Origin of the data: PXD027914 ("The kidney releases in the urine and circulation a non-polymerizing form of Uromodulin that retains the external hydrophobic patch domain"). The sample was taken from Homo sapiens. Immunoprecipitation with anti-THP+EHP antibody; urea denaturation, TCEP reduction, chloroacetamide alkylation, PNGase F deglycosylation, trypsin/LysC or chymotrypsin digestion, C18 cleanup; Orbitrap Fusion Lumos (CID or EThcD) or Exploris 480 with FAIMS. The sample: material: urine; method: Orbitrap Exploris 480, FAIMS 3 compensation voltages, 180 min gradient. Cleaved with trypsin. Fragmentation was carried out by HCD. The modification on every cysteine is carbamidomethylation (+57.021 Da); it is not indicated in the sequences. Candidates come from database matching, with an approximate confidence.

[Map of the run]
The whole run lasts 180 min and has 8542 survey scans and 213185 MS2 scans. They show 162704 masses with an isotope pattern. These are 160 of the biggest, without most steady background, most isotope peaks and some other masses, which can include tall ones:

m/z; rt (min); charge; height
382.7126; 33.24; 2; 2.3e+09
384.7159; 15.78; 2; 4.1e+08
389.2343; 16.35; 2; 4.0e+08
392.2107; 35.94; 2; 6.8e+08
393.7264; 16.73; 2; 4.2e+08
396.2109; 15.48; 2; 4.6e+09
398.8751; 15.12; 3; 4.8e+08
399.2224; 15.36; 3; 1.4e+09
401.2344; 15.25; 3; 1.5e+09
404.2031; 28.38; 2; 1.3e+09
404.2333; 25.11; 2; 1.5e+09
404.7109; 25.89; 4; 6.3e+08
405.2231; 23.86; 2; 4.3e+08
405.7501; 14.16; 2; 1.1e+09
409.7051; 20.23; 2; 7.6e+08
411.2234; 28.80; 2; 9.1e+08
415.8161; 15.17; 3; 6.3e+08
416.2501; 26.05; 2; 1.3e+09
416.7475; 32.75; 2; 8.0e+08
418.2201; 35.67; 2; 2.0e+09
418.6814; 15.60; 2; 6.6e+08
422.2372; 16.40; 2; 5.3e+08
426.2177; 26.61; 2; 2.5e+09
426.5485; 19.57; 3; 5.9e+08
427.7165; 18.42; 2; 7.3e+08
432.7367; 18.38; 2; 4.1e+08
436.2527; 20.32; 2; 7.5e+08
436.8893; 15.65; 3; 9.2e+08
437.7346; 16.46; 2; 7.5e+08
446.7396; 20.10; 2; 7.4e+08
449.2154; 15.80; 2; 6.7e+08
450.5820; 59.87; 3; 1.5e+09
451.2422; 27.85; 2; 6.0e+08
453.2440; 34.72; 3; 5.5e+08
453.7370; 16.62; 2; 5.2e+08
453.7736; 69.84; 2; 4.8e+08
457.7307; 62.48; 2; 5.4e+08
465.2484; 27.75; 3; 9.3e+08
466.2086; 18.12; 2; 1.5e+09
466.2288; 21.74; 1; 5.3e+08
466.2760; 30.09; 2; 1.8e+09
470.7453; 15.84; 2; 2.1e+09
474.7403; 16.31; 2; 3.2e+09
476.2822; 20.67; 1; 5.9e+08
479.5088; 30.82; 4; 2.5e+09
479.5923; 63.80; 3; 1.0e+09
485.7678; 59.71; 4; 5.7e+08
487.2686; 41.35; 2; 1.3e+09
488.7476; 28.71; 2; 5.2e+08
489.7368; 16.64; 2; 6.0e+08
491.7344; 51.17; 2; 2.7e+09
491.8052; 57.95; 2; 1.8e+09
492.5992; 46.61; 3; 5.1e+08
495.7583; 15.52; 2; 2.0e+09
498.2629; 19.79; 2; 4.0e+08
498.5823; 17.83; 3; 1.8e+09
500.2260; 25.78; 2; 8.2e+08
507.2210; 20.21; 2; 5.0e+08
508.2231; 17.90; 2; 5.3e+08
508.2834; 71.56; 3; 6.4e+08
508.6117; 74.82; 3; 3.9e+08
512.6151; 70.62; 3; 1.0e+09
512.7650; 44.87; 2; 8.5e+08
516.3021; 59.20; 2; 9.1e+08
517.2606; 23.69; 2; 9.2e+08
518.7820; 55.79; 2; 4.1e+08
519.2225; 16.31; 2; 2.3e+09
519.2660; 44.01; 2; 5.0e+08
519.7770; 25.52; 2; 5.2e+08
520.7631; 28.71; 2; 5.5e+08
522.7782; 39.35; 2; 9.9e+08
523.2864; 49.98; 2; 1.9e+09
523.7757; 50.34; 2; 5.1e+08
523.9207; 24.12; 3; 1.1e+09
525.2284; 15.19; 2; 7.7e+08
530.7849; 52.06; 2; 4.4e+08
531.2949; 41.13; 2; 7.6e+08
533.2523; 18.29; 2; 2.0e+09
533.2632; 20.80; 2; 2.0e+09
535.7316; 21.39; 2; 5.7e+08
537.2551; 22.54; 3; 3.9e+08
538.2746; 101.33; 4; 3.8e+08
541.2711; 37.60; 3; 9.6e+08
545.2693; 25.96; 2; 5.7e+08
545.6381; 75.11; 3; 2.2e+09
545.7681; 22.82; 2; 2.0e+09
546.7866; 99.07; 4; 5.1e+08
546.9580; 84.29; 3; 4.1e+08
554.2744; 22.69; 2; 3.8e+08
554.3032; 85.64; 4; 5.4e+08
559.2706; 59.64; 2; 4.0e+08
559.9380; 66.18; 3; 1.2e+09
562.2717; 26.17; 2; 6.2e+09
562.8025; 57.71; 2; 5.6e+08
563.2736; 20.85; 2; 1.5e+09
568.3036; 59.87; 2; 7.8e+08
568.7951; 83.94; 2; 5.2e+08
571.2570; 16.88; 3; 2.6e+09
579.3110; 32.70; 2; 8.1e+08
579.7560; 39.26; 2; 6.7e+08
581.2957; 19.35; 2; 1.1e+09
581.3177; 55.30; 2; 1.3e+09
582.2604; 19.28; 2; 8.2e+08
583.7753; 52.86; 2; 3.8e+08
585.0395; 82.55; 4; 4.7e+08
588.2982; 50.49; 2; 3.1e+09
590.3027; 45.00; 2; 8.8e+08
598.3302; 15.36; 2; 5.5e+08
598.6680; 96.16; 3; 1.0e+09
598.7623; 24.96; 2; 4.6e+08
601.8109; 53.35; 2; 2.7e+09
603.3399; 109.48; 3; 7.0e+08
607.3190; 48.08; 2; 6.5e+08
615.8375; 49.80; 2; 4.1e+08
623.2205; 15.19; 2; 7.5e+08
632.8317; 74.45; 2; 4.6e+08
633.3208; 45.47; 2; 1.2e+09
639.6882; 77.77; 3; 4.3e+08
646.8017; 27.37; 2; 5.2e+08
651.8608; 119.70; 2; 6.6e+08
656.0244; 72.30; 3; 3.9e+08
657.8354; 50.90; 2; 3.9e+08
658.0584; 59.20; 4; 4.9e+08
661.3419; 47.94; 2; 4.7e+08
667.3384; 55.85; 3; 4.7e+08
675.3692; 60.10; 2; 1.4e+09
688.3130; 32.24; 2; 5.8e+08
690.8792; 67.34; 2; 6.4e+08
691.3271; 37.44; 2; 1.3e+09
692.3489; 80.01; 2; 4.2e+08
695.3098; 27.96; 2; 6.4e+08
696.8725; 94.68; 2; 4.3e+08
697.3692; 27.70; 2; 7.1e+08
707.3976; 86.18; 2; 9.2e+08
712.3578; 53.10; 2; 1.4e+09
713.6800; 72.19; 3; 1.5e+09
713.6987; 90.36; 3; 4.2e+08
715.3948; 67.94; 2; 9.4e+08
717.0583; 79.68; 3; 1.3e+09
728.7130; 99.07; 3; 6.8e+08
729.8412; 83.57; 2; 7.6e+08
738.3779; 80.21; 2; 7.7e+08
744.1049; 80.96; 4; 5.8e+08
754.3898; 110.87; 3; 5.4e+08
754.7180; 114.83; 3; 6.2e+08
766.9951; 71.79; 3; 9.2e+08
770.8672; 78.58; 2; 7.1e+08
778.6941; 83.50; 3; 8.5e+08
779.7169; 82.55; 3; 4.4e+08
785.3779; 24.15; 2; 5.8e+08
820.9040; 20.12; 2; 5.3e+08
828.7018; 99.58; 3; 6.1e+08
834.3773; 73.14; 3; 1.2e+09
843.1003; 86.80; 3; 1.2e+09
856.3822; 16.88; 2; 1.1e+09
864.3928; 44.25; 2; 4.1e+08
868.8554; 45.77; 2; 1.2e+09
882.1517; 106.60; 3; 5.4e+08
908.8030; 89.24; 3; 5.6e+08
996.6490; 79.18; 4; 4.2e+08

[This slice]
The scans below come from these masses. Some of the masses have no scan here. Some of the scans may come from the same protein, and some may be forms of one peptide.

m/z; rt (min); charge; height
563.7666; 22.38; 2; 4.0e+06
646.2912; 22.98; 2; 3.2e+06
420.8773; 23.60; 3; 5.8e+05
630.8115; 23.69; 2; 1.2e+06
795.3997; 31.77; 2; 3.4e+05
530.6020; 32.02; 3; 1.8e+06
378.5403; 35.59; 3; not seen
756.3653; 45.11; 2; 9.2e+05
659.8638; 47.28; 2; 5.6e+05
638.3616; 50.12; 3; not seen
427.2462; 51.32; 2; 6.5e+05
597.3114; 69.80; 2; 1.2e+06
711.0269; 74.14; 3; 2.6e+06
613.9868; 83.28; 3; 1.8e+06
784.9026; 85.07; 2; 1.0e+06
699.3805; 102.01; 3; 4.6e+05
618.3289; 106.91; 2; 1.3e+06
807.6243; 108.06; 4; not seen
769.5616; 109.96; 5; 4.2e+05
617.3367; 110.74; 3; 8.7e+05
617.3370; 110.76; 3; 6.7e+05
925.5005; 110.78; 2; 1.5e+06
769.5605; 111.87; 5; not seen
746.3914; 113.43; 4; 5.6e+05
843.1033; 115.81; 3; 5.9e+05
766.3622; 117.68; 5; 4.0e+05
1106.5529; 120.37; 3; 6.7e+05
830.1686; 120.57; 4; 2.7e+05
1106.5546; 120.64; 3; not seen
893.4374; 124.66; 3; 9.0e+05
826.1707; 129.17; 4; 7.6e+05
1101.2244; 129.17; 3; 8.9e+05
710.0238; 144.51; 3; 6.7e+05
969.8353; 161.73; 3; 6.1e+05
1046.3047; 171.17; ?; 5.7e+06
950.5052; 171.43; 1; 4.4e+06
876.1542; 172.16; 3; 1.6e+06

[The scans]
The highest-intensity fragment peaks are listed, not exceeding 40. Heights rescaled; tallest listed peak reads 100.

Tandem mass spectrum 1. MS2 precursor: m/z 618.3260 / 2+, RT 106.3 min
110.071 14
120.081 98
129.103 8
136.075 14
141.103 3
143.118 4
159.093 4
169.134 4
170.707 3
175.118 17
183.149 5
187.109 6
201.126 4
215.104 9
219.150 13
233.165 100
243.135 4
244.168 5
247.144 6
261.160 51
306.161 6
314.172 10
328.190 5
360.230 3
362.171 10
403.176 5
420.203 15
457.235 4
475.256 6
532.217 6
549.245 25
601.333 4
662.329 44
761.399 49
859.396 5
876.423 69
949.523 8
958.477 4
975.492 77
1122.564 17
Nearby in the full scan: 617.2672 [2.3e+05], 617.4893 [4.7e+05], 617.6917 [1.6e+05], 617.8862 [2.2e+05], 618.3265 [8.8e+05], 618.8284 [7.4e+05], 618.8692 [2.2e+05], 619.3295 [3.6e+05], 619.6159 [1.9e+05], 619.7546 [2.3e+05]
What it could be:
1) LFVDVLENMR | 99%
From: Protocadherin Fat 4 (FAT4, Q6V0I7)
Fragment ions: immonium F 120.081; y1 175.118; internal VD-CO 187.109; internal VD 215.104; internal FV-CO 219.150; a2 233.165; internal LE 243.135; internal FV 247.144; b2 261.160; y2 306.161; internal VDV 314.172; internal DVL 328.190; b3 360.230; internal FVD 362.171; y3-NH3 403.176; y3 420.203; b4 475.256; y4-NH3 532.217; y4 549.245; y5 662.329; y6 761.399; y7-NH3 859.396; y7 876.423; y8-NH3 958.477; y8 975.492; y9 1122.564

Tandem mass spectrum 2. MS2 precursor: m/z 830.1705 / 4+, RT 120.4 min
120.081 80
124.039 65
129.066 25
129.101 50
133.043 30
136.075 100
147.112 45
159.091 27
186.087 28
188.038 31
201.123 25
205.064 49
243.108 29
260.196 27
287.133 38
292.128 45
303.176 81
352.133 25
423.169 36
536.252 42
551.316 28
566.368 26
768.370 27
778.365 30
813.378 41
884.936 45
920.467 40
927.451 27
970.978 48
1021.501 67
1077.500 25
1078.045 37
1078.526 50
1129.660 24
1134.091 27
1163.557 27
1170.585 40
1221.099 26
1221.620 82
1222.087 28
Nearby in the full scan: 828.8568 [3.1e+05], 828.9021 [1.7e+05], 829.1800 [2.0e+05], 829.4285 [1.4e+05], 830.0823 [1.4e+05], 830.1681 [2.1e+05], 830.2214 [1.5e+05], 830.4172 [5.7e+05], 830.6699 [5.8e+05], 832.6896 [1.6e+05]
What it could be:
1) GM[Oxidation]FAINQVTGQLTTANVIDREEQSFYQLK | 99%
From: Protocadherin Fat 4 (FAT4, Q6V0I7)
Fragment ions: immonium F 120.081; y1-H2O 129.101; immonium Y 136.075; y1 147.112; internal GQ 186.087; internal VT 201.123; b2 205.064; internal NQ 243.108; y2 260.196; internal TGQ 287.133; internal YQ 292.128; b3 352.133; b4 423.169; b5 536.252; y4 551.316; b7 778.365; y14 2+ 884.936; y15 2+ 920.467; y16 2+ 970.978; y17 2+ 1021.501; y18 2+ 1078.045; b11 1163.557; y20 2+ 1170.585; y21 2+ 1221.099

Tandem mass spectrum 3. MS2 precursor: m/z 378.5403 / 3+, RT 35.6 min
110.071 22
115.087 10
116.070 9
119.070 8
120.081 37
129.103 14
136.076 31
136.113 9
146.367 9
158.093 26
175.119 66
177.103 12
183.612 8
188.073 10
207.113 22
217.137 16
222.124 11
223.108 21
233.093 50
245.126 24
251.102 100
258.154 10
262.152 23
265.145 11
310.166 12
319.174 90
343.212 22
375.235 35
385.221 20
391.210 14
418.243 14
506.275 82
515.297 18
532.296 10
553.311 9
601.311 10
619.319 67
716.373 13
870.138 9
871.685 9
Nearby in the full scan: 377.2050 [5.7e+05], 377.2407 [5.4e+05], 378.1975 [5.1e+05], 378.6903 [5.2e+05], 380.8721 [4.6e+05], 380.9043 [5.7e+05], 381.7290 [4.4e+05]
What it could be:
1) SFRLDPVSGR | 98%
From: Protocadherin Fat 4 (FAT4, Q6V0I7)
Fragment ions: immonium F 120.081; y1-NH3 158.093; y1 175.119; a2 207.113; y5 2+ 258.154; b5 2+ 310.166; y3 319.174; internal RLD 385.221; b3 391.210; y4 418.243; y5 515.297; b5-H2O 601.311; b5 619.319; b6 716.373

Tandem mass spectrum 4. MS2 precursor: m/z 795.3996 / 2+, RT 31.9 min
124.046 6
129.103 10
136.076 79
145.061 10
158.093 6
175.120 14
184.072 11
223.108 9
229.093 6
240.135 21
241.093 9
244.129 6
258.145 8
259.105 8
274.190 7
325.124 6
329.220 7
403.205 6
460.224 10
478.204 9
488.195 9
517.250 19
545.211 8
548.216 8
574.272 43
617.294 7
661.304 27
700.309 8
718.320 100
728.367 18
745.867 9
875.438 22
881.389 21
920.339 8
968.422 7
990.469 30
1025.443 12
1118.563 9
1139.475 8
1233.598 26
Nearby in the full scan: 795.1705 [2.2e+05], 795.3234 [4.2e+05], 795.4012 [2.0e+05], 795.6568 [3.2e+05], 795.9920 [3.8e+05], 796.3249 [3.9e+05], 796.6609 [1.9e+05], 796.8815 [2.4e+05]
What it could be:
1) VSAVDKDFGPNGEVR | 99%
From: Protocadherin Fat 4 (FAT4, Q6V0I7)
Fragment ions: y1-NH3 158.093; y1 175.120; b3-H2O 240.135; b3 258.145; y2 274.190; b9 2+ 460.224; y11 2+ 617.294; y7 728.367; y14 2+ 745.867; y8 875.438; y9 990.469; y10 1118.563; y11 1233.598
Likely also present: GGGGGGYGSGGSSYGSGGGSYGSGGGGGGGR, charge 3, m/z 795.32; its peaks: b4 229.093; y5 403.205; y7 517.250; y8 574.272; y9 661.304; y10 718.320; y11 881.389; y12 968.422; y13 1025.443

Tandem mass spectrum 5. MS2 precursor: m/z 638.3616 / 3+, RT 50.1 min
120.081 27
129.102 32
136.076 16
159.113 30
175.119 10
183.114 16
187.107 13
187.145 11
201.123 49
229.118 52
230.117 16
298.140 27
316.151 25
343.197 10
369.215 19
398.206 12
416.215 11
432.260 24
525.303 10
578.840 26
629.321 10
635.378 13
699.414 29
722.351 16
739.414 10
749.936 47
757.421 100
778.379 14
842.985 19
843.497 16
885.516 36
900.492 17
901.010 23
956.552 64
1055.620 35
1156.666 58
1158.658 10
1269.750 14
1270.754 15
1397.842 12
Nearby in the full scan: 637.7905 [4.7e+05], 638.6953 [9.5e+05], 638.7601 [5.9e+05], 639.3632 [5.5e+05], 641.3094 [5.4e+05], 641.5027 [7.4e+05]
What it could be:
1) IDSVTGAITVAKPLDREK | 99%
From: Protocadherin Fat 4 (FAT4, Q6V0I7)
Fragment ions: y1-H2O 129.102; internal SV-CO 159.113; internal SV 187.107; a2 201.123; b2 229.118; b3-H2O 298.140; b3 316.151; internal TGAI 343.197; y3 432.260; b12 2+ 578.840; y11 2+ 635.378; y13 2+ 699.414; y6-H2O 739.414; y14 2+ 749.936; b8 757.421; y16 2+ 842.985; y7 885.516; y17 2+ 900.492; y8 956.552; y9 1055.620; b12 1156.666; y11 1269.750; y11 isotope 1270.754

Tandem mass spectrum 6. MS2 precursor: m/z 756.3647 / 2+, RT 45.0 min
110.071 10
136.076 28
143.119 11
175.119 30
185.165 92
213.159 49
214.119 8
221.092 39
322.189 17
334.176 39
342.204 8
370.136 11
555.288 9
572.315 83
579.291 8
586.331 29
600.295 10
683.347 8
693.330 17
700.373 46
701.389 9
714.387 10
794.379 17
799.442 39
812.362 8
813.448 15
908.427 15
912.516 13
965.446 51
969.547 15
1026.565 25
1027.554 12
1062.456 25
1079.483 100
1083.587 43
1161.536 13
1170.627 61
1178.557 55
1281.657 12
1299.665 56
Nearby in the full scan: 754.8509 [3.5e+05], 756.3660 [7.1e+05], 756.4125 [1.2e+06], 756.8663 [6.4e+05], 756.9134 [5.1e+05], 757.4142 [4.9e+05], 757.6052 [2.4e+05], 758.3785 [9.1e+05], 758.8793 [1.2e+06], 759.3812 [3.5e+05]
What it could be:
1) YGIVNGNTNQEFR | 99%
From: Protocadherin Fat 4 (FAT4, Q6V0I7)
Fragment ions: immonium Y 136.076; y1 175.119; b2 221.092; y2 322.189; b3 334.176; y4 579.291; y5 693.330; y6 794.379; y7 908.427; y8 965.446; y9-NH3 1062.456; y9 1079.483; y10-NH3 1161.536; y10 1178.557

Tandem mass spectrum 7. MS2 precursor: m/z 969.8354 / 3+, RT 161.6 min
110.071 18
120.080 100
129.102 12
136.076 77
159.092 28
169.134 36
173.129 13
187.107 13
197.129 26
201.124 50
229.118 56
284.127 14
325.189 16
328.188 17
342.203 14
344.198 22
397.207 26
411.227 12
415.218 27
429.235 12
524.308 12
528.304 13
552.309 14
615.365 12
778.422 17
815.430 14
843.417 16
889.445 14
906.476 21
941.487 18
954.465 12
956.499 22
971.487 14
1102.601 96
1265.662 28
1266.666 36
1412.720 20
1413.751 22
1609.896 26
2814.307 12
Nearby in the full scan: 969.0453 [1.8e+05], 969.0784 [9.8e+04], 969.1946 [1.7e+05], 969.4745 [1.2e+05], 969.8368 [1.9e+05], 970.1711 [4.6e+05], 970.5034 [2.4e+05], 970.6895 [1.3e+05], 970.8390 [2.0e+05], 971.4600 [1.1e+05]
What it could be:
1) IN[Deamidated]VSLLDINDNSPVFYPVQYFAHIK | 90%
From: Protocadherin Fat 4 (FAT4, Q6V0I7)
Fragment ions: immonium H 110.071; immonium F 120.080; y1-H2O 129.102; immonium Y 136.076; internal PV-CO 169.134; internal VS 187.107; internal PV 197.129; a2 201.124; b2 229.118; b3 328.188; internal LLD 342.203; internal PVF 344.198; b4-H2O 397.207; b4 415.218; internal SLLD 429.235; b5 528.304; y5 615.365; y6 778.422; y7-NH3 889.445; y7 906.476; y16-NH3 2+ 954.465; y9 1102.601; y10 1265.662; y10 isotope 1266.666; y11 1412.720

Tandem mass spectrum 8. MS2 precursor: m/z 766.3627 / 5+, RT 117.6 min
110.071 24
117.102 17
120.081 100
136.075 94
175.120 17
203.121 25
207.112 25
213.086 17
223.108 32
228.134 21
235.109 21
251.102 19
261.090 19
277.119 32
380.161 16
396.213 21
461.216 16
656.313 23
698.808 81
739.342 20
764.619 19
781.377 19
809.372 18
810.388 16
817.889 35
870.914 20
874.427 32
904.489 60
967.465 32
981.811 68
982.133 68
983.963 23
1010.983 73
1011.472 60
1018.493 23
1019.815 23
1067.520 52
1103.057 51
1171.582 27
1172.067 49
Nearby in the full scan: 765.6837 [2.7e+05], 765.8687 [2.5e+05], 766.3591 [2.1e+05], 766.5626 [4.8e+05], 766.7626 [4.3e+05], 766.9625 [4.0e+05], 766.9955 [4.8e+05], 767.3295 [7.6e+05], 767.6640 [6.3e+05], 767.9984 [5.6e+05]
What it could be:
1) YSFEMVQPDFELHAISGEITNTHQFDRESLMR | 90%
From: Protocadherin Fat 4 (FAT4, Q6V0I7)
Fragment ions: immonium H 110.071; immonium F 120.081; immonium Y 136.075; y1 175.120; internal SF-CO 207.112; internal PD 213.086; a2 223.108; internal VQ 228.134; internal SF 235.109; b2 251.102; internal EM 261.090; internal FE 277.119; b3-H2O 380.161; y6 2+ 396.213; internal PDFELH 739.342; y20 3+ 781.377; y13-NH3 2+ 809.372; y13 2+ 817.889; y14 2+ 874.427; y16 2+ 967.465; y25 3+ 981.811; y17 2+ 1010.983; y18 2+ 1067.520; y19 2+ 1103.057; y20 2+ 1171.582

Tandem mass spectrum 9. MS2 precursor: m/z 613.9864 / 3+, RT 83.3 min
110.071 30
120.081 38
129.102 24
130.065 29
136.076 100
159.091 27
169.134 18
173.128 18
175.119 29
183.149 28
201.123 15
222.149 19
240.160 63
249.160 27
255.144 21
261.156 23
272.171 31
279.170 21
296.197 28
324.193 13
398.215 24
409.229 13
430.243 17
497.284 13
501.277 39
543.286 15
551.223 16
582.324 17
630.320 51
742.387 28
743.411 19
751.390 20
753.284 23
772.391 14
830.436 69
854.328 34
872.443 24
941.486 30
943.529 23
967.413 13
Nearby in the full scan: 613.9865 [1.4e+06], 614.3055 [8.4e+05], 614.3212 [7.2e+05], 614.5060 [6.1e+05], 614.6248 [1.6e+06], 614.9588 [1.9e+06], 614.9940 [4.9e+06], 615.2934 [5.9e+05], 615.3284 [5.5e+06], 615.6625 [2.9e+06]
What it could be:
1) EGEPIGTNVISIEAASPR | 90%
From: Protocadherin Fat 4 (FAT4, Q6V0I7)
Fragment ions: y1 175.119; y2-NH3 255.144; y2 272.171; y4 430.243; y5 501.277; internal PIGTNV 582.324; y6 630.320; y7 743.411; y8 830.436; y9 943.529

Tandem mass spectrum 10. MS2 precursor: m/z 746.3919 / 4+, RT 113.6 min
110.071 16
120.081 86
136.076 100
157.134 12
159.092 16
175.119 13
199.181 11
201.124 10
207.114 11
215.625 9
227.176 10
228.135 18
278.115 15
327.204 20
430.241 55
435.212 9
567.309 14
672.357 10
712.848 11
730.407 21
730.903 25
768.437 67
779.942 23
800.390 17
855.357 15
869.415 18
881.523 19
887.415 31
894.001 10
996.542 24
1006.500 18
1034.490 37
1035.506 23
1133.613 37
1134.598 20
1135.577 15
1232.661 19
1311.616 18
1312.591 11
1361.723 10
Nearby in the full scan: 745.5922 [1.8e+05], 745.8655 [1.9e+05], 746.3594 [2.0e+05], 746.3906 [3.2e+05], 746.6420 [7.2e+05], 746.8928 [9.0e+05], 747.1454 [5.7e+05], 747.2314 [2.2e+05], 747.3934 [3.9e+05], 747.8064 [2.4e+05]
What it could be:
1) ALDRESQSFYNLVVQVHDLPQIPASR | 99%
From: Protocadherin Fat 4 (FAT4, Q6V0I7)
Fragment ions: immonium H 110.071; immonium F 120.081; immonium Y 136.076; a2 157.134; y1 175.119; y4-NH3 2+ 207.114; y4 2+ 215.625; internal NL 228.135; internal YN 278.115; internal NLV 327.204; y4 430.241; b8-H2O 2+ 435.212; y10 2+ 567.309; y12-NH3 2+ 672.357; b12 2+ 712.848; y13 2+ 730.407; y13 2+ isotope 730.903; y7 768.437; y14 2+ 779.942; b7 800.390; b8-H2O 869.415; y8 881.523; b8 887.415; y9 996.542; a9 1006.500; b9 1034.490; y10 1133.613; y11 1232.661; b11 1311.616

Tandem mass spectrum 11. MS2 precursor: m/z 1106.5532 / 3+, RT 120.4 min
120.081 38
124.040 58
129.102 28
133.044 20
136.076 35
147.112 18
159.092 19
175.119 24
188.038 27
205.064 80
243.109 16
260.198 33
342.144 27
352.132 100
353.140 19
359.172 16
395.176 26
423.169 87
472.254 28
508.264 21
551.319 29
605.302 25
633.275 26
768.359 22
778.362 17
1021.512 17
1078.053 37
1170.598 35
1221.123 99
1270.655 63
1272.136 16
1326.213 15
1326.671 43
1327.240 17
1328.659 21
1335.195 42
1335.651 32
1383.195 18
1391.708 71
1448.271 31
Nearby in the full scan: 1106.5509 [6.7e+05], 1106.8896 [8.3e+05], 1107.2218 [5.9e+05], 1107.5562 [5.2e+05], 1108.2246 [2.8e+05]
Same neutral mass as scan 2, at another charge and at about the same time. Recurring here: scan 2's b7, y1, y2, y4, y17 2+, y18 2+, y20 2+ and y21 2+.
What it could be:
1) GM[Oxidation]FAINQVTGQLTTANVIDREEQSFYQLK | 90%
From: Protocadherin Fat 4 (FAT4, Q6V0I7)
Fragment ions: immonium F 120.081; y1-H2O 129.102; immonium Y 136.076; y1 147.112; b2 205.064; internal NQ 243.109; y2 260.198; b3 352.132; b4-CH4SO 359.172; a4 395.176; b4 423.169; b5-CH4SO 472.254; y4 551.319; b6-NH3 633.275; b7 778.362; y17 2+ 1021.512; y18 2+ 1078.053; y20 2+ 1170.598; y21 2+ 1221.123; y22 2+ 1270.655; y24-NH3 2+ 1383.195; y24 2+ 1391.708

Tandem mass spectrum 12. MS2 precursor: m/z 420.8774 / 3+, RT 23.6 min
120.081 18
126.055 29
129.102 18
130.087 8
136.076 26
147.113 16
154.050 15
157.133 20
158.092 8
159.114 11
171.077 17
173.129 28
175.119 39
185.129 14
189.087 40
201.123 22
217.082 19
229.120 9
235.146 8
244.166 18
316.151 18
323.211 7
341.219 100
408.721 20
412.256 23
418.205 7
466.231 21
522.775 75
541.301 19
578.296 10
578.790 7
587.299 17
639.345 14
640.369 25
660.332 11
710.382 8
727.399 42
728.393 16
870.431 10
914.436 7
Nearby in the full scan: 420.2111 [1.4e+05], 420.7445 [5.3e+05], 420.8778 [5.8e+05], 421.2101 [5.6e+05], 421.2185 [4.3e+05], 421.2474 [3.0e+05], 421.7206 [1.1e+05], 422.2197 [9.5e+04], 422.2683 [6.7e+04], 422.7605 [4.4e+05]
What it could be:
1) SELDRELQDR | 99%
From: Protocadherin Fat 4 (FAT4, Q6V0I7)
Fragment ions: y1-NH3 158.092; y1 175.119; a2 189.087; b2 217.082; y6 2+ 408.721; y3 418.205; y7 2+ 466.231; y8 2+ 522.775; y9-H2O 2+ 578.296; y9-NH3 2+ 578.790; y9 2+ 587.299; y5 660.332; y7-NH3 914.436
Likely also present: LSVEAPPK, charge 2, m/z 420.74; its peaks: y1 147.113; b2 201.123; y2 244.166; y3 341.219; y4 412.256; y5 541.301; y6 640.369; y7 727.399

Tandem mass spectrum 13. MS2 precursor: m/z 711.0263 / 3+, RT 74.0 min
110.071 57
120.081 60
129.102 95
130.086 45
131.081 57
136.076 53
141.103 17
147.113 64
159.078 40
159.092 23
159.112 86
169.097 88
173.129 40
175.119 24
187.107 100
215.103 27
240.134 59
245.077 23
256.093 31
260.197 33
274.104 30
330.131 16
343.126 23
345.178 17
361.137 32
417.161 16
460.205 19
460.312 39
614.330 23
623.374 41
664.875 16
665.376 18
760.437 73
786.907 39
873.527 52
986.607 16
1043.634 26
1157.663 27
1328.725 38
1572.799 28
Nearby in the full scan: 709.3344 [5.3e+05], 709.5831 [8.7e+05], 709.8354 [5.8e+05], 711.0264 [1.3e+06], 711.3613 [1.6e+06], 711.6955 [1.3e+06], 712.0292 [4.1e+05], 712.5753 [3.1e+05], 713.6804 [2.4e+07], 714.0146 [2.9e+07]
What it could be:
1) VSASDVDEGNNGLIHYSIIK | 99%
From: Protocadherin Fat 4 (FAT4, Q6V0I7)
Fragment ions: immonium H 110.071; y1-H2O 129.102; y1-NH3 130.086; internal SA-CO 131.081; immonium Y 136.076; y1 147.113; internal SA 159.078; a2 159.112; b2-H2O 169.097; b2 187.107; internal DV 215.103; b3-H2O 240.134; internal DE 245.077; internal ASD-H2O 256.093; y2 260.197; internal ASD 274.104; internal DVD 330.131; b4 345.178; internal SASD 361.137; internal SDVD 417.161; b5 460.205; y4 460.312; y5 623.374; y12 2+ 664.875; y12 2+ isotope 665.376; y6 760.437; y14 2+ 786.907; y7 873.527; y8 986.607; y9 1043.634; y10 1157.663; y12 1328.725; y14 1572.799

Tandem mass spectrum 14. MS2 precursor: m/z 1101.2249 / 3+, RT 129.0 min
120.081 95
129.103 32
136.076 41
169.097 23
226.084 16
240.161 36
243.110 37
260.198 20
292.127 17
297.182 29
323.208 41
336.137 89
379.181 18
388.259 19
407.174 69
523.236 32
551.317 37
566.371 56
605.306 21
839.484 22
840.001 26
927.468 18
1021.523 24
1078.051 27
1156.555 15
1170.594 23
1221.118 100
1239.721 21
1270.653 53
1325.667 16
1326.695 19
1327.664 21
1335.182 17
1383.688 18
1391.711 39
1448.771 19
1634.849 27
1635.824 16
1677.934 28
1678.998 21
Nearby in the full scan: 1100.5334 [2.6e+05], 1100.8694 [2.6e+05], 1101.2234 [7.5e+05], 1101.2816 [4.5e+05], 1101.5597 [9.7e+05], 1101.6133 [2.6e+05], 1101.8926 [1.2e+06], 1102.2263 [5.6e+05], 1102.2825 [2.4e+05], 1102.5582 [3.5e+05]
Compared with scan 11, the neutral mass is about 15.98 Da lighter. Recurring here: scan 11's y2, y4, y17 2+, y18 2+, y20 2+, y21 2+, y22 2+ and y24 2+. Moved by the same mass: that scan's b3 to 336.137, b4 to 407.174.
What it could be:
1) GMFAINQVTGQLTTANVIDREEQSFYQLK | 90%
From: Protocadherin Fat 4 (FAT4, Q6V0I7)
Fragment ions: immonium F 120.081; y1-H2O 129.103; immonium Y 136.076; internal NQ 243.110; y2 260.198; internal YQ 292.127; b3 336.137; a4 379.181; y3 388.259; b4 407.174; y4 551.317; y17 2+ 1021.523; y18 2+ 1078.051; y20 2+ 1170.594; y21 2+ 1221.118; y22 2+ 1270.653; y23-H2O 2+ 1325.667; y10 1327.664; y24 2+ 1391.711

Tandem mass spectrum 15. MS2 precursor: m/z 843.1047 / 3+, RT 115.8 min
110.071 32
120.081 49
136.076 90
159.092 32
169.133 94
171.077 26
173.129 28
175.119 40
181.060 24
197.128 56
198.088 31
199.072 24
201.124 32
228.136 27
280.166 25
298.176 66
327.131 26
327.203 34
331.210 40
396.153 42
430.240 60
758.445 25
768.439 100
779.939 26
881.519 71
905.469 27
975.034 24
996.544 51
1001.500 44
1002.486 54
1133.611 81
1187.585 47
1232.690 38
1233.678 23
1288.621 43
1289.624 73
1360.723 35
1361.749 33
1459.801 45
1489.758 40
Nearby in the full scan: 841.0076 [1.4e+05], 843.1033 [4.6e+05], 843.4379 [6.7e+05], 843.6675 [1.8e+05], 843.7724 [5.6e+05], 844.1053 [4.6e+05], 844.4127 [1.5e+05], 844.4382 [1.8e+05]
Compared with scan 10, the neutral mass is about 455.25 Da lighter. Recurring here: scan 10's y1, y4, y7, y8, y9, y10 and y14 2+.
What it could be:
1) ESQSFYNLVVQVHDLPQIPASR | 99%
From: Protocadherin Fat 4 (FAT4, Q6V0I7)
Fragment ions: immonium H 110.071; immonium F 120.081; immonium Y 136.076; y1 175.119; b2-H2O 199.072; internal NL 228.136; b3-H2O 327.131; internal NLV 327.203; y4 430.240; y7 768.439; y14 2+ 779.939; y8 881.519; y17 2+ 975.034; y9 996.544; y10 1133.611; y12 1360.723; y13 1459.801

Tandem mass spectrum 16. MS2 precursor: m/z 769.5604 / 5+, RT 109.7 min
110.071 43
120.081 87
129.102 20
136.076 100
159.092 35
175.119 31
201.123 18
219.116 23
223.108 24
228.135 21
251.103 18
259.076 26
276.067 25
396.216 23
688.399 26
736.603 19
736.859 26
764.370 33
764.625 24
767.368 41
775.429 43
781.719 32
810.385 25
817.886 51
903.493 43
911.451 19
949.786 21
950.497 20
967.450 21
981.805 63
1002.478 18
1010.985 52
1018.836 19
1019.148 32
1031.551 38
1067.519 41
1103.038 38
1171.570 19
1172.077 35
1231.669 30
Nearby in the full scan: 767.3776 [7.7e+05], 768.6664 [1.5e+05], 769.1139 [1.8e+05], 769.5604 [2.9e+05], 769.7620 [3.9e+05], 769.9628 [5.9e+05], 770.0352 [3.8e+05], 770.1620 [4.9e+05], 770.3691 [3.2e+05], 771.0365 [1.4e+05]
Relative to scan 8, the neutral mass is about 15.99 Da heavier. Shared peaks include that scan's y6 2+, y13 2+, y16 2+, y17 2+, y18 2+, y19 2+, y20 2+ and y25 3+.
What it could be:
1) YSFEM[Oxidation]VQPDFELHAISGEITNTHQFDRESLMR | 90%
From: Protocadherin Fat 4 (FAT4, Q6V0I7)
Fragment ions: immonium H 110.071; immonium F 120.081; immonium Y 136.076; y1 175.119; internal IS 201.123; a2 223.108; internal VQ 228.135; b2 251.103; y6 2+ 396.216; y12 2+ 767.368; y13 2+ 817.886; y16 2+ 967.450; y25 3+ 981.805; y17-NH3 2+ 1002.478; y17 2+ 1010.985; y18 2+ 1067.519; y19 2+ 1103.038; y20 2+ 1171.570; y20 2+ isotope 1172.077

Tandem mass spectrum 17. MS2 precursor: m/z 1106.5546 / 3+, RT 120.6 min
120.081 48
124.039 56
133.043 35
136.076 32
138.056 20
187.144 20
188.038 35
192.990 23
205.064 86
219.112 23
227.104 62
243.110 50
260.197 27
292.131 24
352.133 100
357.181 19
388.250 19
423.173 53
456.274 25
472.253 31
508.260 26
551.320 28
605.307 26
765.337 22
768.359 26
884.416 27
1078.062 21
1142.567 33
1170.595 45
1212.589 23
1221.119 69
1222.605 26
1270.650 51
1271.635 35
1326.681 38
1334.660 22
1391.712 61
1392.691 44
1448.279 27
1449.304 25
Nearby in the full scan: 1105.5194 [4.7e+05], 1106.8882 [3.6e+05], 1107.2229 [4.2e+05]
Same precursor as scan 11 and at about the same time. Recurring here: scan 11's b4, y2, y4, y18 2+, y20 2+, y21 2+, y22 2+ and y24 2+.
What it could be:
1) GM[Oxidation]FAINQVTGQLTTANVIDREEQSFYQLK | 90%
From: Protocadherin Fat 4 (FAT4, Q6V0I7)
Fragment ions: immonium F 120.081; immonium Y 136.076; b2 205.064; internal FA 219.112; internal NQ 243.110; y2 260.197; internal YQ 292.131; b3 352.133; y3 388.250; b4 423.173; b5-CH4SO 472.253; y4 551.320; y18 2+ 1078.062; y20 2+ 1170.595; y21 2+ 1221.119; y22 2+ 1270.650; y24 2+ 1391.712

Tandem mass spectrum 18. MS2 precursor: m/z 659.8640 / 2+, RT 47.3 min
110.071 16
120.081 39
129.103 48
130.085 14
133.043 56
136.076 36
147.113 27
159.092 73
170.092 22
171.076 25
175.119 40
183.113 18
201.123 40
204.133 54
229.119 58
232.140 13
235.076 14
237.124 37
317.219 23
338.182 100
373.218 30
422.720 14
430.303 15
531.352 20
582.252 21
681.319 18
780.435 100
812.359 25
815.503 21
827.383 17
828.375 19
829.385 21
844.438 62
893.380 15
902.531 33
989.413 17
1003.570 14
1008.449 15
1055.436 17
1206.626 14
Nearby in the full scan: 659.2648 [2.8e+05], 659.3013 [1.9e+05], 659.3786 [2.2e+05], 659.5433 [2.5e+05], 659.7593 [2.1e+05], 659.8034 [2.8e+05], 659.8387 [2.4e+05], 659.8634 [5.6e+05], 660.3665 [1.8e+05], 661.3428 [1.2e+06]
What it could be:
1) IDSTSGQVTLIGK | 99%
From: Protocadherin Fat 4 (FAT4, Q6V0I7)
Fragment ions: y1-H2O 129.103; y1-NH3 130.085; y1 147.113; a2 201.123; y2 204.133; b2 229.119; y3 317.219; y4 430.303; y5 531.352; y8 815.503; y9 902.531

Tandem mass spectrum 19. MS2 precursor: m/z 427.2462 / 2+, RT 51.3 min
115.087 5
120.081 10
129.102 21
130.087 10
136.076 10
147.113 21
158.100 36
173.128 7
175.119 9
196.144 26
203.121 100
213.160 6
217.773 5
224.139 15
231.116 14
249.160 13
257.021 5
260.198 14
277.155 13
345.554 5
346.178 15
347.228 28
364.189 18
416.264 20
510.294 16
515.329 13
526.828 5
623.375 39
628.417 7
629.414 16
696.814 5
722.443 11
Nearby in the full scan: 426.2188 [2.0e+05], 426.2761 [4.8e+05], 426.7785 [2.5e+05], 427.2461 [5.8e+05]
What it could be:
1) MVLYSLK | 99%
From: Protocadherin Fat 4 (FAT4, Q6V0I7)
Fragment ions: y1-H2O 129.102; y1-NH3 130.087; immonium Y 136.076; y1 147.113; a2 203.121; internal VL 213.160; b2 231.116; internal LY-CO 249.160; y2 260.198; internal LY 277.155; internal LYS-H2O 346.178; y3 347.228; internal LYS 364.189; y4 510.294; y5 623.375; y6 722.443

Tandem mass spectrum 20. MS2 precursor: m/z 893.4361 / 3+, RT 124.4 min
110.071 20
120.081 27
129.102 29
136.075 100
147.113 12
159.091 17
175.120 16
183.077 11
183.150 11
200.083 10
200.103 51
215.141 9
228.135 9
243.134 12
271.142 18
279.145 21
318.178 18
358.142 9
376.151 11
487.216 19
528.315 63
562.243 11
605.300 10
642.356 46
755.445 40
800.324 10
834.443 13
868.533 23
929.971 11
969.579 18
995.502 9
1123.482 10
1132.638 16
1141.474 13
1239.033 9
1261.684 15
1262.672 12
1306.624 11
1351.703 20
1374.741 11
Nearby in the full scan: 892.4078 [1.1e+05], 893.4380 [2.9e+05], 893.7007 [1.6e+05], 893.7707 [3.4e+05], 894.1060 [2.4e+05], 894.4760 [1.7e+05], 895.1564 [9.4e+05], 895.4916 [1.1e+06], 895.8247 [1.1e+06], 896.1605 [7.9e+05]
What it could be:
1) AQATDPDSGPNSYIEYTLLNPLGNK | 99%
From: Protocadherin Fat 4 (FAT4, Q6V0I7)
Fragment ions: y1-H2O 129.102; immonium Y 136.075; y1 147.113; b2-NH3 183.077; b2 200.103; internal TL 215.141; internal LN 228.135; internal IE 243.134; b3 271.142; y3 318.178; b5 487.216; y5 528.315; y6 642.356; y7 755.445; y8 868.533; y9 969.579; b12-H2O 1123.482; y10 1132.638; b12 1141.474; y11 1261.684

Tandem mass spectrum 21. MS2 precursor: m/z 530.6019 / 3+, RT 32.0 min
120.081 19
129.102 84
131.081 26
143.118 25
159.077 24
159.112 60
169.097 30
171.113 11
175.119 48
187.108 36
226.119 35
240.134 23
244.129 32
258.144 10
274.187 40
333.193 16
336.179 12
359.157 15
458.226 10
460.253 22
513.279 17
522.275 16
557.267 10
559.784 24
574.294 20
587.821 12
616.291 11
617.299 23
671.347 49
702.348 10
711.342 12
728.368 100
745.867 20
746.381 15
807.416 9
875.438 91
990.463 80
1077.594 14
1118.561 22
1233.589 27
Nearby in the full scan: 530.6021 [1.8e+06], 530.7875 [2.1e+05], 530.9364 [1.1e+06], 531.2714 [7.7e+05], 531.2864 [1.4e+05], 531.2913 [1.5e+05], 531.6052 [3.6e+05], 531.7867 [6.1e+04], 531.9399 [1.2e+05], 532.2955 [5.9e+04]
The same neutral mass as scan 4, at another charge and at about the same time. The peaks in common include that scan's y2, y7, y8, y9, y10, y11, y11 2+ and y14 2+.
What it could be:
1) VSAVDKDFGPNGEVR | 99%
From: Protocadherin Fat 4 (FAT4, Q6V0I7)
Fragment ions: immonium F 120.081; internal SA-CO 131.081; internal AV-CO 143.118; internal SA 159.077; a2 159.112; b2-H2O 169.097; internal AV 171.113; y1 175.119; b2 187.108; b3-H2O 240.134; internal DK 244.129; b3 258.144; y2 274.187; y6 2+ 336.179; internal DKD 359.157; internal VDKD 458.226; y4 460.253; y5-NH3 557.267; y10 2+ 559.784; y5 574.294; y11 2+ 617.299; y6 671.347; y13 2+ 702.348; y7-NH3 711.342; y7 728.368; y14 2+ 745.867; y8 875.438; y9 990.463; y10 1118.561; y11 1233.589

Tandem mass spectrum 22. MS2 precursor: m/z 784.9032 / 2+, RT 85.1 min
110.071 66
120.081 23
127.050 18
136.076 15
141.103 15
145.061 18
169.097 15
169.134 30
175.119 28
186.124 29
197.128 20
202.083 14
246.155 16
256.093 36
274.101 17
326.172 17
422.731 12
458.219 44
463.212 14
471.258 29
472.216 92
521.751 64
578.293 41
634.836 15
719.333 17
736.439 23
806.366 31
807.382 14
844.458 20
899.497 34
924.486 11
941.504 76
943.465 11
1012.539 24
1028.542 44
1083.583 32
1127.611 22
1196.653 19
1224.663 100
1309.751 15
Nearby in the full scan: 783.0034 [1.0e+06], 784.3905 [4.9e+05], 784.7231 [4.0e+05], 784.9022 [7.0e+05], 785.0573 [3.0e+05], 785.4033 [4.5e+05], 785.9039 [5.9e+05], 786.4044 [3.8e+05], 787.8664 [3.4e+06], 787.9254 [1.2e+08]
What it could be:
1) GSEAPVEYYIVSVR | 99%
From: Protocadherin Fat 4 (FAT4, Q6V0I7)
Fragment ions: b2-H2O 127.050; immonium Y 136.076; b2 145.061; y1 175.119; b3-H2O 256.093; b3 274.101; internal PVE 326.172; y6 736.439; y7 899.497; y8 1028.542; y9 1127.611; y10 1224.663

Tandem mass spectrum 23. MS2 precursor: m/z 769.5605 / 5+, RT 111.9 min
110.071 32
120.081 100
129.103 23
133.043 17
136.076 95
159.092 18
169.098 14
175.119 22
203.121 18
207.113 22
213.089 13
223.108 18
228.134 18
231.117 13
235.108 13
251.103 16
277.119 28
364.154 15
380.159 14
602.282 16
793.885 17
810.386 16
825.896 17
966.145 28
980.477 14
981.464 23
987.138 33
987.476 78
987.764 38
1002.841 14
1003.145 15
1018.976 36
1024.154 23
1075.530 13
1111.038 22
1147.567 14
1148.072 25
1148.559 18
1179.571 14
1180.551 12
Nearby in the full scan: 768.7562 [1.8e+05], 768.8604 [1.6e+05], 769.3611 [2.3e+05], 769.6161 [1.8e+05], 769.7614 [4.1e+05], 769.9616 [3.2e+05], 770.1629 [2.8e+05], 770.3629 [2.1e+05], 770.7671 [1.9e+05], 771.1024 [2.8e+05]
Compared with scan 8, the neutral mass is about 15.99 Da heavier. The peaks in common include scan 8's b2 and y1. Moved by the same mass, divided by the ion's charge: scan 8's y13 2+ to 825.896, y17 2+ to 1018.976, y18 2+ to 1075.530, y19 2+ to 1111.038, y20 2+ to 1179.571.
What it could be:
1) YSFEMVQPDFELHAISGEITNTHQFDRESLM[Oxidation]R | 90%
From: Protocadherin Fat 4 (FAT4, Q6V0I7)
Fragment ions: immonium H 110.071; immonium F 120.081; immonium Y 136.076; y1 175.119; internal MV-CO 203.121; internal SF-CO 207.113; internal PD 213.089; a2 223.108; internal VQ 228.134; internal MV 231.117; internal SF 235.108; b2 251.103; internal FE 277.119; internal SFE 364.154; b3-H2O 380.159; internal PDFEL 602.282; y13-CH4SO 2+ 793.885; y13 2+ 825.896; y25 3+ 987.138; y25 3+ isotope 987.476; y17 2+ 1018.976; y18 2+ 1075.530; y19 2+ 1111.038; y20-CH4SO 2+ 1147.567; y20-CH4SO 2+ isotope 1148.072; y20 2+ 1179.571; y9-NH3 1180.551

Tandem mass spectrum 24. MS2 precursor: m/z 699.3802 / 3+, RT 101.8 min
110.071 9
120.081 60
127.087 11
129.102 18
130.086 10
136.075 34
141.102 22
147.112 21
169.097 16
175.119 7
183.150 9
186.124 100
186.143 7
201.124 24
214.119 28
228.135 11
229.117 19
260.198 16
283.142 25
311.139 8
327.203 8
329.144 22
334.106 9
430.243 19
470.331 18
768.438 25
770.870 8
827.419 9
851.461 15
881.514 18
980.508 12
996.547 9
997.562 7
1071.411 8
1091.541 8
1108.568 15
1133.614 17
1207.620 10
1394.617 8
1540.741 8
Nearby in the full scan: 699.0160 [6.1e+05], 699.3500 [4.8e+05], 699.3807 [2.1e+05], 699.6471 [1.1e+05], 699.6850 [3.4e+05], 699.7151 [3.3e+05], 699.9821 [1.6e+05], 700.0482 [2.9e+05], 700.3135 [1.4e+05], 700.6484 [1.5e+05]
Relative to scan 15, the neutral mass is about 431.17 Da lighter. Recurring here: scan 15's y1, y4, y7, y8, y9 and y10.
What it could be:
1) FYNLVVQVHDLPQIPASR | 90%
From: Protocadherin Fat 4 (FAT4, Q6V0I7)
Fragment ions: immonium H 110.071; immonium F 120.081; immonium Y 136.075; y1 175.119; a2 283.142; b2 311.139; internal NLV 327.203; y4 430.243; y7 768.438; y8 881.514; y9 996.547; y10 1133.614

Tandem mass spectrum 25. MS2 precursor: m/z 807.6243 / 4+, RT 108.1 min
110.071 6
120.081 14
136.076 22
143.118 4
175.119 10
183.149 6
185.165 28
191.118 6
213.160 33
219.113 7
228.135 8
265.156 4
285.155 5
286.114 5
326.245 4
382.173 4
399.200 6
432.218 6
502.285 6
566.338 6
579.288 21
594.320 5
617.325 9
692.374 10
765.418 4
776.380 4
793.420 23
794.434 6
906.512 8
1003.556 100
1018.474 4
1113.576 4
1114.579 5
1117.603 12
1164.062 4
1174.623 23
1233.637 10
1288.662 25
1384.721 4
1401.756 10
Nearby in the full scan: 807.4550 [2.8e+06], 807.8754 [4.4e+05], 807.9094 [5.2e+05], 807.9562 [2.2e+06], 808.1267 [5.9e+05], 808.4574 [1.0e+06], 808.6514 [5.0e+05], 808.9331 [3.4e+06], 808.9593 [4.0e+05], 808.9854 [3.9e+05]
What it could be:
1) YSFEM[Oxidation]VQPDFELHAISGEITNTHQFDR | 60%
From: Protocadherin Fat 4 (FAT4, Q6V0I7), if the peptide is right
Fragment ions: immonium H 110.071; immonium F 120.081; immonium Y 136.076; y1 175.119; y3 2+ 219.113; y20 3+ 776.380; y8 1018.474; y20 2+ 1164.062
Likely also present: LVINGNPITIFQER, charge 2, m/z 807.46; its peaks: b2 213.160; b3 326.245; y4 579.288; y5 692.374; y6 793.420; y7 906.512; y8 1003.556; y9 1117.603; y10 1174.623; y11 1288.662; y12 1401.756

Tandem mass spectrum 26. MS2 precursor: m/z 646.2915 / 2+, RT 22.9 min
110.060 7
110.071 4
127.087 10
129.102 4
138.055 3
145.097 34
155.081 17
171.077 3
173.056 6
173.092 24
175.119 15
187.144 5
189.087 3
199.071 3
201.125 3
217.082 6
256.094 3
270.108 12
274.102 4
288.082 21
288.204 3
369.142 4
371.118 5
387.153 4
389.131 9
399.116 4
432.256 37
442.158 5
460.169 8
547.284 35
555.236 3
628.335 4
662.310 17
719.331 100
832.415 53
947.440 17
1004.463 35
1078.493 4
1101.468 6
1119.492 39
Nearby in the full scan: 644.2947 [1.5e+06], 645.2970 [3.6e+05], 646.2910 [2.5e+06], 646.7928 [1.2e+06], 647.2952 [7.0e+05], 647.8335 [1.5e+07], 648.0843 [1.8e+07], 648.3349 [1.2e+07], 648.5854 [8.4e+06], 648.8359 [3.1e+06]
What it could be:
1) ATDGDLGDN[Deamidated]GTVR | 99%
From: Protocadherin Fat 4 (FAT4, Q6V0I7)
Fragment ions: a2 145.097; b2-H2O 155.081; internal DG 173.056; b2 173.092; y1 175.119; internal TD-CO 189.087; internal TD-H2O 199.071; internal TV 201.125; internal TD 217.082; internal TDG-H2O 256.094; b3-H2O 270.108; internal TDG 274.102; internal DGD 288.082; internal TDGD 389.131; y4 432.256; b5-H2O 442.158; b5 460.169; y5 547.284; b6-H2O 555.236; y6 662.310; y7 719.331; y8 832.415; y9 947.440; y10 1004.463; y11 1119.492

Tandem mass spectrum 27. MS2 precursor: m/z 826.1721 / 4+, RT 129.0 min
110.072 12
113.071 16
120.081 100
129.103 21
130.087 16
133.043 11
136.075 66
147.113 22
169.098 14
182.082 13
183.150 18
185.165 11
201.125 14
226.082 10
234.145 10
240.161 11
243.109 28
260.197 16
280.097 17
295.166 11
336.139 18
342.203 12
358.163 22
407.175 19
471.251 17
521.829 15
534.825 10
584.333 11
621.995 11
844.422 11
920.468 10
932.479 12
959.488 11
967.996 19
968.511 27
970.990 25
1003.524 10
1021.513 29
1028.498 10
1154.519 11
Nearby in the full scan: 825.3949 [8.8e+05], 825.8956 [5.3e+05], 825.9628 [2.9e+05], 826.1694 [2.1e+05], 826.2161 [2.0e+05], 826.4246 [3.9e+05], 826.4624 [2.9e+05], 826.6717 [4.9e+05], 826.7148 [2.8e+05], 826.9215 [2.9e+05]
The same neutral mass as scan 14, in a different charge state and at about the same time. The peaks in common include scan 14's b3, b4, y2 and y17 2+.
What it could be:
1) GMFAINQVTGQLTTANVIDREEQSFYQLK | 90%
From: Protocadherin Fat 4 (FAT4, Q6V0I7)
Fragment ions: immonium F 120.081; y1-H2O 129.103; y1-NH3 130.087; immonium Y 136.075; y1 147.113; internal VT 201.125; internal NQ 243.109; y2 260.197; b3 336.139; b4 407.175; y15 2+ 920.468; y16 2+ 970.990; y17 2+ 1021.513

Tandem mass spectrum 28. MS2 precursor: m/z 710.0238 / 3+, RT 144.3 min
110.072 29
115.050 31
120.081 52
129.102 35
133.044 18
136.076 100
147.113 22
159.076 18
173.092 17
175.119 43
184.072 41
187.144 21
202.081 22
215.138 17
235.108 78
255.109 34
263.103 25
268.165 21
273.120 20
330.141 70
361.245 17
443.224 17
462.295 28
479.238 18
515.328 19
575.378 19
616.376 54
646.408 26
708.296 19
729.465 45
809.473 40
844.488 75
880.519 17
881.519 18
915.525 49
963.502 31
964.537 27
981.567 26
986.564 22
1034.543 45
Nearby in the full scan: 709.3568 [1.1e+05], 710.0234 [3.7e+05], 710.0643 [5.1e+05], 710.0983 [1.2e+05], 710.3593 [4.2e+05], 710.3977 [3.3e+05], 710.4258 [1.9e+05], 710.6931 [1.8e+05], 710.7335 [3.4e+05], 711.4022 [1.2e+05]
What it could be:
1) DFYQATISESAAN[Deamidated]LTQVLR | 90%
From: Protocadherin Fat 4 (FAT4, Q6V0I7)
Fragment ions: immonium F 120.081; immonium Y 136.076; internal SA 159.076; internal AT 173.092; y1 175.119; internal TI-CO 187.144; internal TI 215.138; a2 235.108; b2 263.103; y4 515.328; y5 616.376; b6-H2O 708.296; y6 729.465; y7 844.488; y8 915.525; y9 986.564

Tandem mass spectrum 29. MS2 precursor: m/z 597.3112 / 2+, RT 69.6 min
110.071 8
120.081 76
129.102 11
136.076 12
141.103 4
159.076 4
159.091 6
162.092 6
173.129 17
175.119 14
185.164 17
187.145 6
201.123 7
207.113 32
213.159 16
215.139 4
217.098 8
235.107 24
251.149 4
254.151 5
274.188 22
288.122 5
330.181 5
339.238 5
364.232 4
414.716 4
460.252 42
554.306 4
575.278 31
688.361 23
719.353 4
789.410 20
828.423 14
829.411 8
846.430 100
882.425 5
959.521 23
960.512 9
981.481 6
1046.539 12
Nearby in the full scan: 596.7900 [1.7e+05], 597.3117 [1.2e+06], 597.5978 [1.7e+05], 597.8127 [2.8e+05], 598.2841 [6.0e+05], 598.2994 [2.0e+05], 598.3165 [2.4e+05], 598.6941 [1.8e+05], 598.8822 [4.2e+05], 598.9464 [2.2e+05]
What it could be:
1) FSIGTIDGEVR | 99%
From: Protocadherin Fat 4 (FAT4, Q6V0I7)
Fragment ions: immonium F 120.081; internal GT 159.076; internal SI-CO 173.129; y1 175.119; internal TI-CO 187.145; internal SI 201.123; a2 207.113; internal TI 215.139; b2-H2O 217.098; b2 235.107; y2 274.188; b3-H2O 330.181; y8-H2O 2+ 414.716; y4 460.252; y5 575.278; y6 688.361; y7 789.410; y8-H2O 828.423; y8-NH3 829.411; y8 846.430; y9 959.521; y10 1046.539

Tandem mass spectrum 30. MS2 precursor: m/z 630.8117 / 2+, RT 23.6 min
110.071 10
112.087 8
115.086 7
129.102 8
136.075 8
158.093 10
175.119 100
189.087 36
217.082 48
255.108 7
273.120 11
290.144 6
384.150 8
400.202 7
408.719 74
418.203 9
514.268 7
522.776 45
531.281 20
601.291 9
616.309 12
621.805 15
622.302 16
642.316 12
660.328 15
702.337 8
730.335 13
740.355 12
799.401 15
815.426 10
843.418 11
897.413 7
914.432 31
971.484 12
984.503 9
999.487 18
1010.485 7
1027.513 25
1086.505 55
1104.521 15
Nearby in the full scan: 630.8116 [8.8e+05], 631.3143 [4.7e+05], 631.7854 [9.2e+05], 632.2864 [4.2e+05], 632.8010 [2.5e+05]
Same neutral mass as scan 12, at another charge and at about the same time. The peaks in common include scan 12's b2, y1, y3, y5, y6 2+ and y8 2+.
What it could be:
1) SELDRELQDR | 99%
From: Protocadherin Fat 4 (FAT4, Q6V0I7)
Fragment ions: immonium R-NH3 112.087; y1-NH3 158.093; y1 175.119; a2 189.087; b2 217.082; y2-NH3 273.120; y2 290.144; y6-NH3 2+ 400.202; y6 2+ 408.719; y3 418.203; y4-NH3 514.268; y8 2+ 522.776; y4 531.281; b5 601.291; p-H2O 2+ 621.805; p-NH3 2+ 622.302; y5-H2O 642.316; y5 660.328; a6 702.337; b6 730.335; y6-NH3 799.401; a7 815.426; b7 843.418; y7-NH3 914.432; b8 971.484; y8-NH3 1027.513; b9 1086.505

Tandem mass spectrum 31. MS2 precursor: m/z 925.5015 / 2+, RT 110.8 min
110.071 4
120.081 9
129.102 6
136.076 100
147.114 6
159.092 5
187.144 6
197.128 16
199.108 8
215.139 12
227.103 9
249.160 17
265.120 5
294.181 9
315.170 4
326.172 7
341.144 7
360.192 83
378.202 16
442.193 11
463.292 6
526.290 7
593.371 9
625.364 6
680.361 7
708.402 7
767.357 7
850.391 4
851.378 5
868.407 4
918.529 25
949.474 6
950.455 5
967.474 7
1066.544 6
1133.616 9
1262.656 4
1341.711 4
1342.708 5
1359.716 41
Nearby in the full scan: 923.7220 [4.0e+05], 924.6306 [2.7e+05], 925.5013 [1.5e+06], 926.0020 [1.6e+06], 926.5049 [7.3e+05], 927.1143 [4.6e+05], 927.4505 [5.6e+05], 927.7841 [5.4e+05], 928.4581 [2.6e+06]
What it could be:
1) LTYIPENTPIDTVVFK | 99%
From: Protocadherin Fat 4 (FAT4, Q6V0I7)
Fragment ions: immonium F 120.081; y1-H2O 129.102; immonium Y 136.076; y1 147.114; a2 187.144; b2-H2O 197.128; internal TP 199.108; b2 215.139; internal PE 227.103; internal TY 265.120; y2 294.181; internal PID 326.172; internal PEN 341.144; b3-H2O 360.192; b3 378.202; internal PENT 442.193; internal PIDTV 526.290; y5 593.371; y12 2+ 680.361; y6 708.402; y8 918.529; y10 1133.616; y11 1262.656; y12-H2O 1341.711; y12-H2O isotope 1342.708; y12 1359.716

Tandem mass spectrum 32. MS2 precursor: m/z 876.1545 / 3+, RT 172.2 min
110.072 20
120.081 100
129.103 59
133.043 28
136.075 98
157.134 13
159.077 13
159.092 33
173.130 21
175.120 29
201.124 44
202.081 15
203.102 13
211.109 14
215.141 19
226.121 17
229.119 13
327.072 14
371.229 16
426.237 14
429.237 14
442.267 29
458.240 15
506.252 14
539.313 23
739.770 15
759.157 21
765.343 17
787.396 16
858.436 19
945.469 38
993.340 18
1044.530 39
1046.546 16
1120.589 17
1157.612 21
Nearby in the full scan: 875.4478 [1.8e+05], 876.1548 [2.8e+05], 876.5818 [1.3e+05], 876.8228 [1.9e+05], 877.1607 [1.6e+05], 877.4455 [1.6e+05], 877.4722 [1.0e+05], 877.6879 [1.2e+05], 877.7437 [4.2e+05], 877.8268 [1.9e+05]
What it could be:
1) VASALVPSQLIYNLIVSATDLGPER | 90%
From: Protocadherin Fat 4 (FAT4, Q6V0I7)
Fragment ions: immonium Y 136.075; y1 175.120; internal SALV 371.229; internal PSQL 426.237; b5 442.267; y4 458.240; y7 787.396; y8 858.436; y9 945.469; y10 1044.530; y11 1157.612

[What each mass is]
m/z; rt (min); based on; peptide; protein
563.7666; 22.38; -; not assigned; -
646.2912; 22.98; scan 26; ATDGDLGDN[Deamidated]GTVR; FAT4
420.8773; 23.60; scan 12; SELDRELQDR; FAT4
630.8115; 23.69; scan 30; SELDRELQDR; FAT4
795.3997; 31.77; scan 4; VSAVDKDFGPNGEVR; FAT4
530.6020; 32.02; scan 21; VSAVDKDFGPNGEVR; FAT4
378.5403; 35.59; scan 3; SFRLDPVSGR; FAT4
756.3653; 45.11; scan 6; YGIVNGNTNQEFR; FAT4
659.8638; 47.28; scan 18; IDSTSGQVTLIGK; FAT4
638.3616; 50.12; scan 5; IDSVTGAITVAKPLDREK; FAT4
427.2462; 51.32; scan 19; MVLYSLK; FAT4
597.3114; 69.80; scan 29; FSIGTIDGEVR; FAT4
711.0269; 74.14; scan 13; VSASDVDEGNNGLIHYSIIK; FAT4
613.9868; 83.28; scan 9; EGEPIGTNVISIEAASPR; FAT4
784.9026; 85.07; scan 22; GSEAPVEYYIVSVR; FAT4
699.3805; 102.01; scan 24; FYNLVVQVHDLPQIPASR; FAT4
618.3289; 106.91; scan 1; LFVDVLENMR; FAT4
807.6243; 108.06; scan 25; YSFEM[Oxidation]VQPDFELHAISGEITNTHQFDR (uncertain); FAT4, if the peptide is right
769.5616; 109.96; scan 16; YSFEM[Oxidation]VQPDFELHAISGEITNTHQFDRESLMR; FAT4
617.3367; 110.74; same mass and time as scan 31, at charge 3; LTYIPENTPIDTVVFK; FAT4
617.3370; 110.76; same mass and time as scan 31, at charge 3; LTYIPENTPIDTVVFK; FAT4
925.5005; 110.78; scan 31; LTYIPENTPIDTVVFK; FAT4
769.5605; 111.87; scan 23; YSFEMVQPDFELHAISGEITNTHQFDRESLM[Oxidation]R; FAT4
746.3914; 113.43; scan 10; ALDRESQSFYNLVVQVHDLPQIPASR; FAT4
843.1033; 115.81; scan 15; ESQSFYNLVVQVHDLPQIPASR; FAT4
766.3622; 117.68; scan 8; YSFEMVQPDFELHAISGEITNTHQFDRESLMR; FAT4
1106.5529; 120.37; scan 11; GM[Oxidation]FAINQVTGQLTTANVIDREEQSFYQLK; FAT4
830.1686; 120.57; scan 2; GM[Oxidation]FAINQVTGQLTTANVIDREEQSFYQLK; FAT4
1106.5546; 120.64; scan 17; GM[Oxidation]FAINQVTGQLTTANVIDREEQSFYQLK; FAT4
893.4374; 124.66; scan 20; AQATDPDSGPNSYIEYTLLNPLGNK; FAT4
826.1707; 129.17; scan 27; GMFAINQVTGQLTTANVIDREEQSFYQLK; FAT4
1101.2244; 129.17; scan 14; GMFAINQVTGQLTTANVIDREEQSFYQLK; FAT4
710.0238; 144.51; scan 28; DFYQATISESAAN[Deamidated]LTQVLR; FAT4
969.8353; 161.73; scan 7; IN[Deamidated]VSLLDINDNSPVFYPVQYFAHIK; FAT4
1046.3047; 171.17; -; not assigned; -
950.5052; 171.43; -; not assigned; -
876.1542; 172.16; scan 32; VASALVPSQLIYNLIVSATDLGPER; FAT4

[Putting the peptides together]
- Scans 1, 2, 3, 4, 5, 6, 7, 8, 9, 10, 11, 12, 13, 14, 15, 16, 17, 18, 19, 20, 21, 22, 23, 24, 26, 27, 28, 29, 30, 31 and 32: 23 peptides of Protocadherin Fat 4 (FAT4, Q6V0I7). These scans cover residues 607-619, 631-640, 675-699, 837-865, 927-933, 1056-1065, 1122-1168, 1213-1251, 1260-1272, 1320-1329, 1586-1610, 1640-1671, 2005-2030, 2056-2107 and 2191-2221 of its 4981 residues. Scan 25 may belong here too.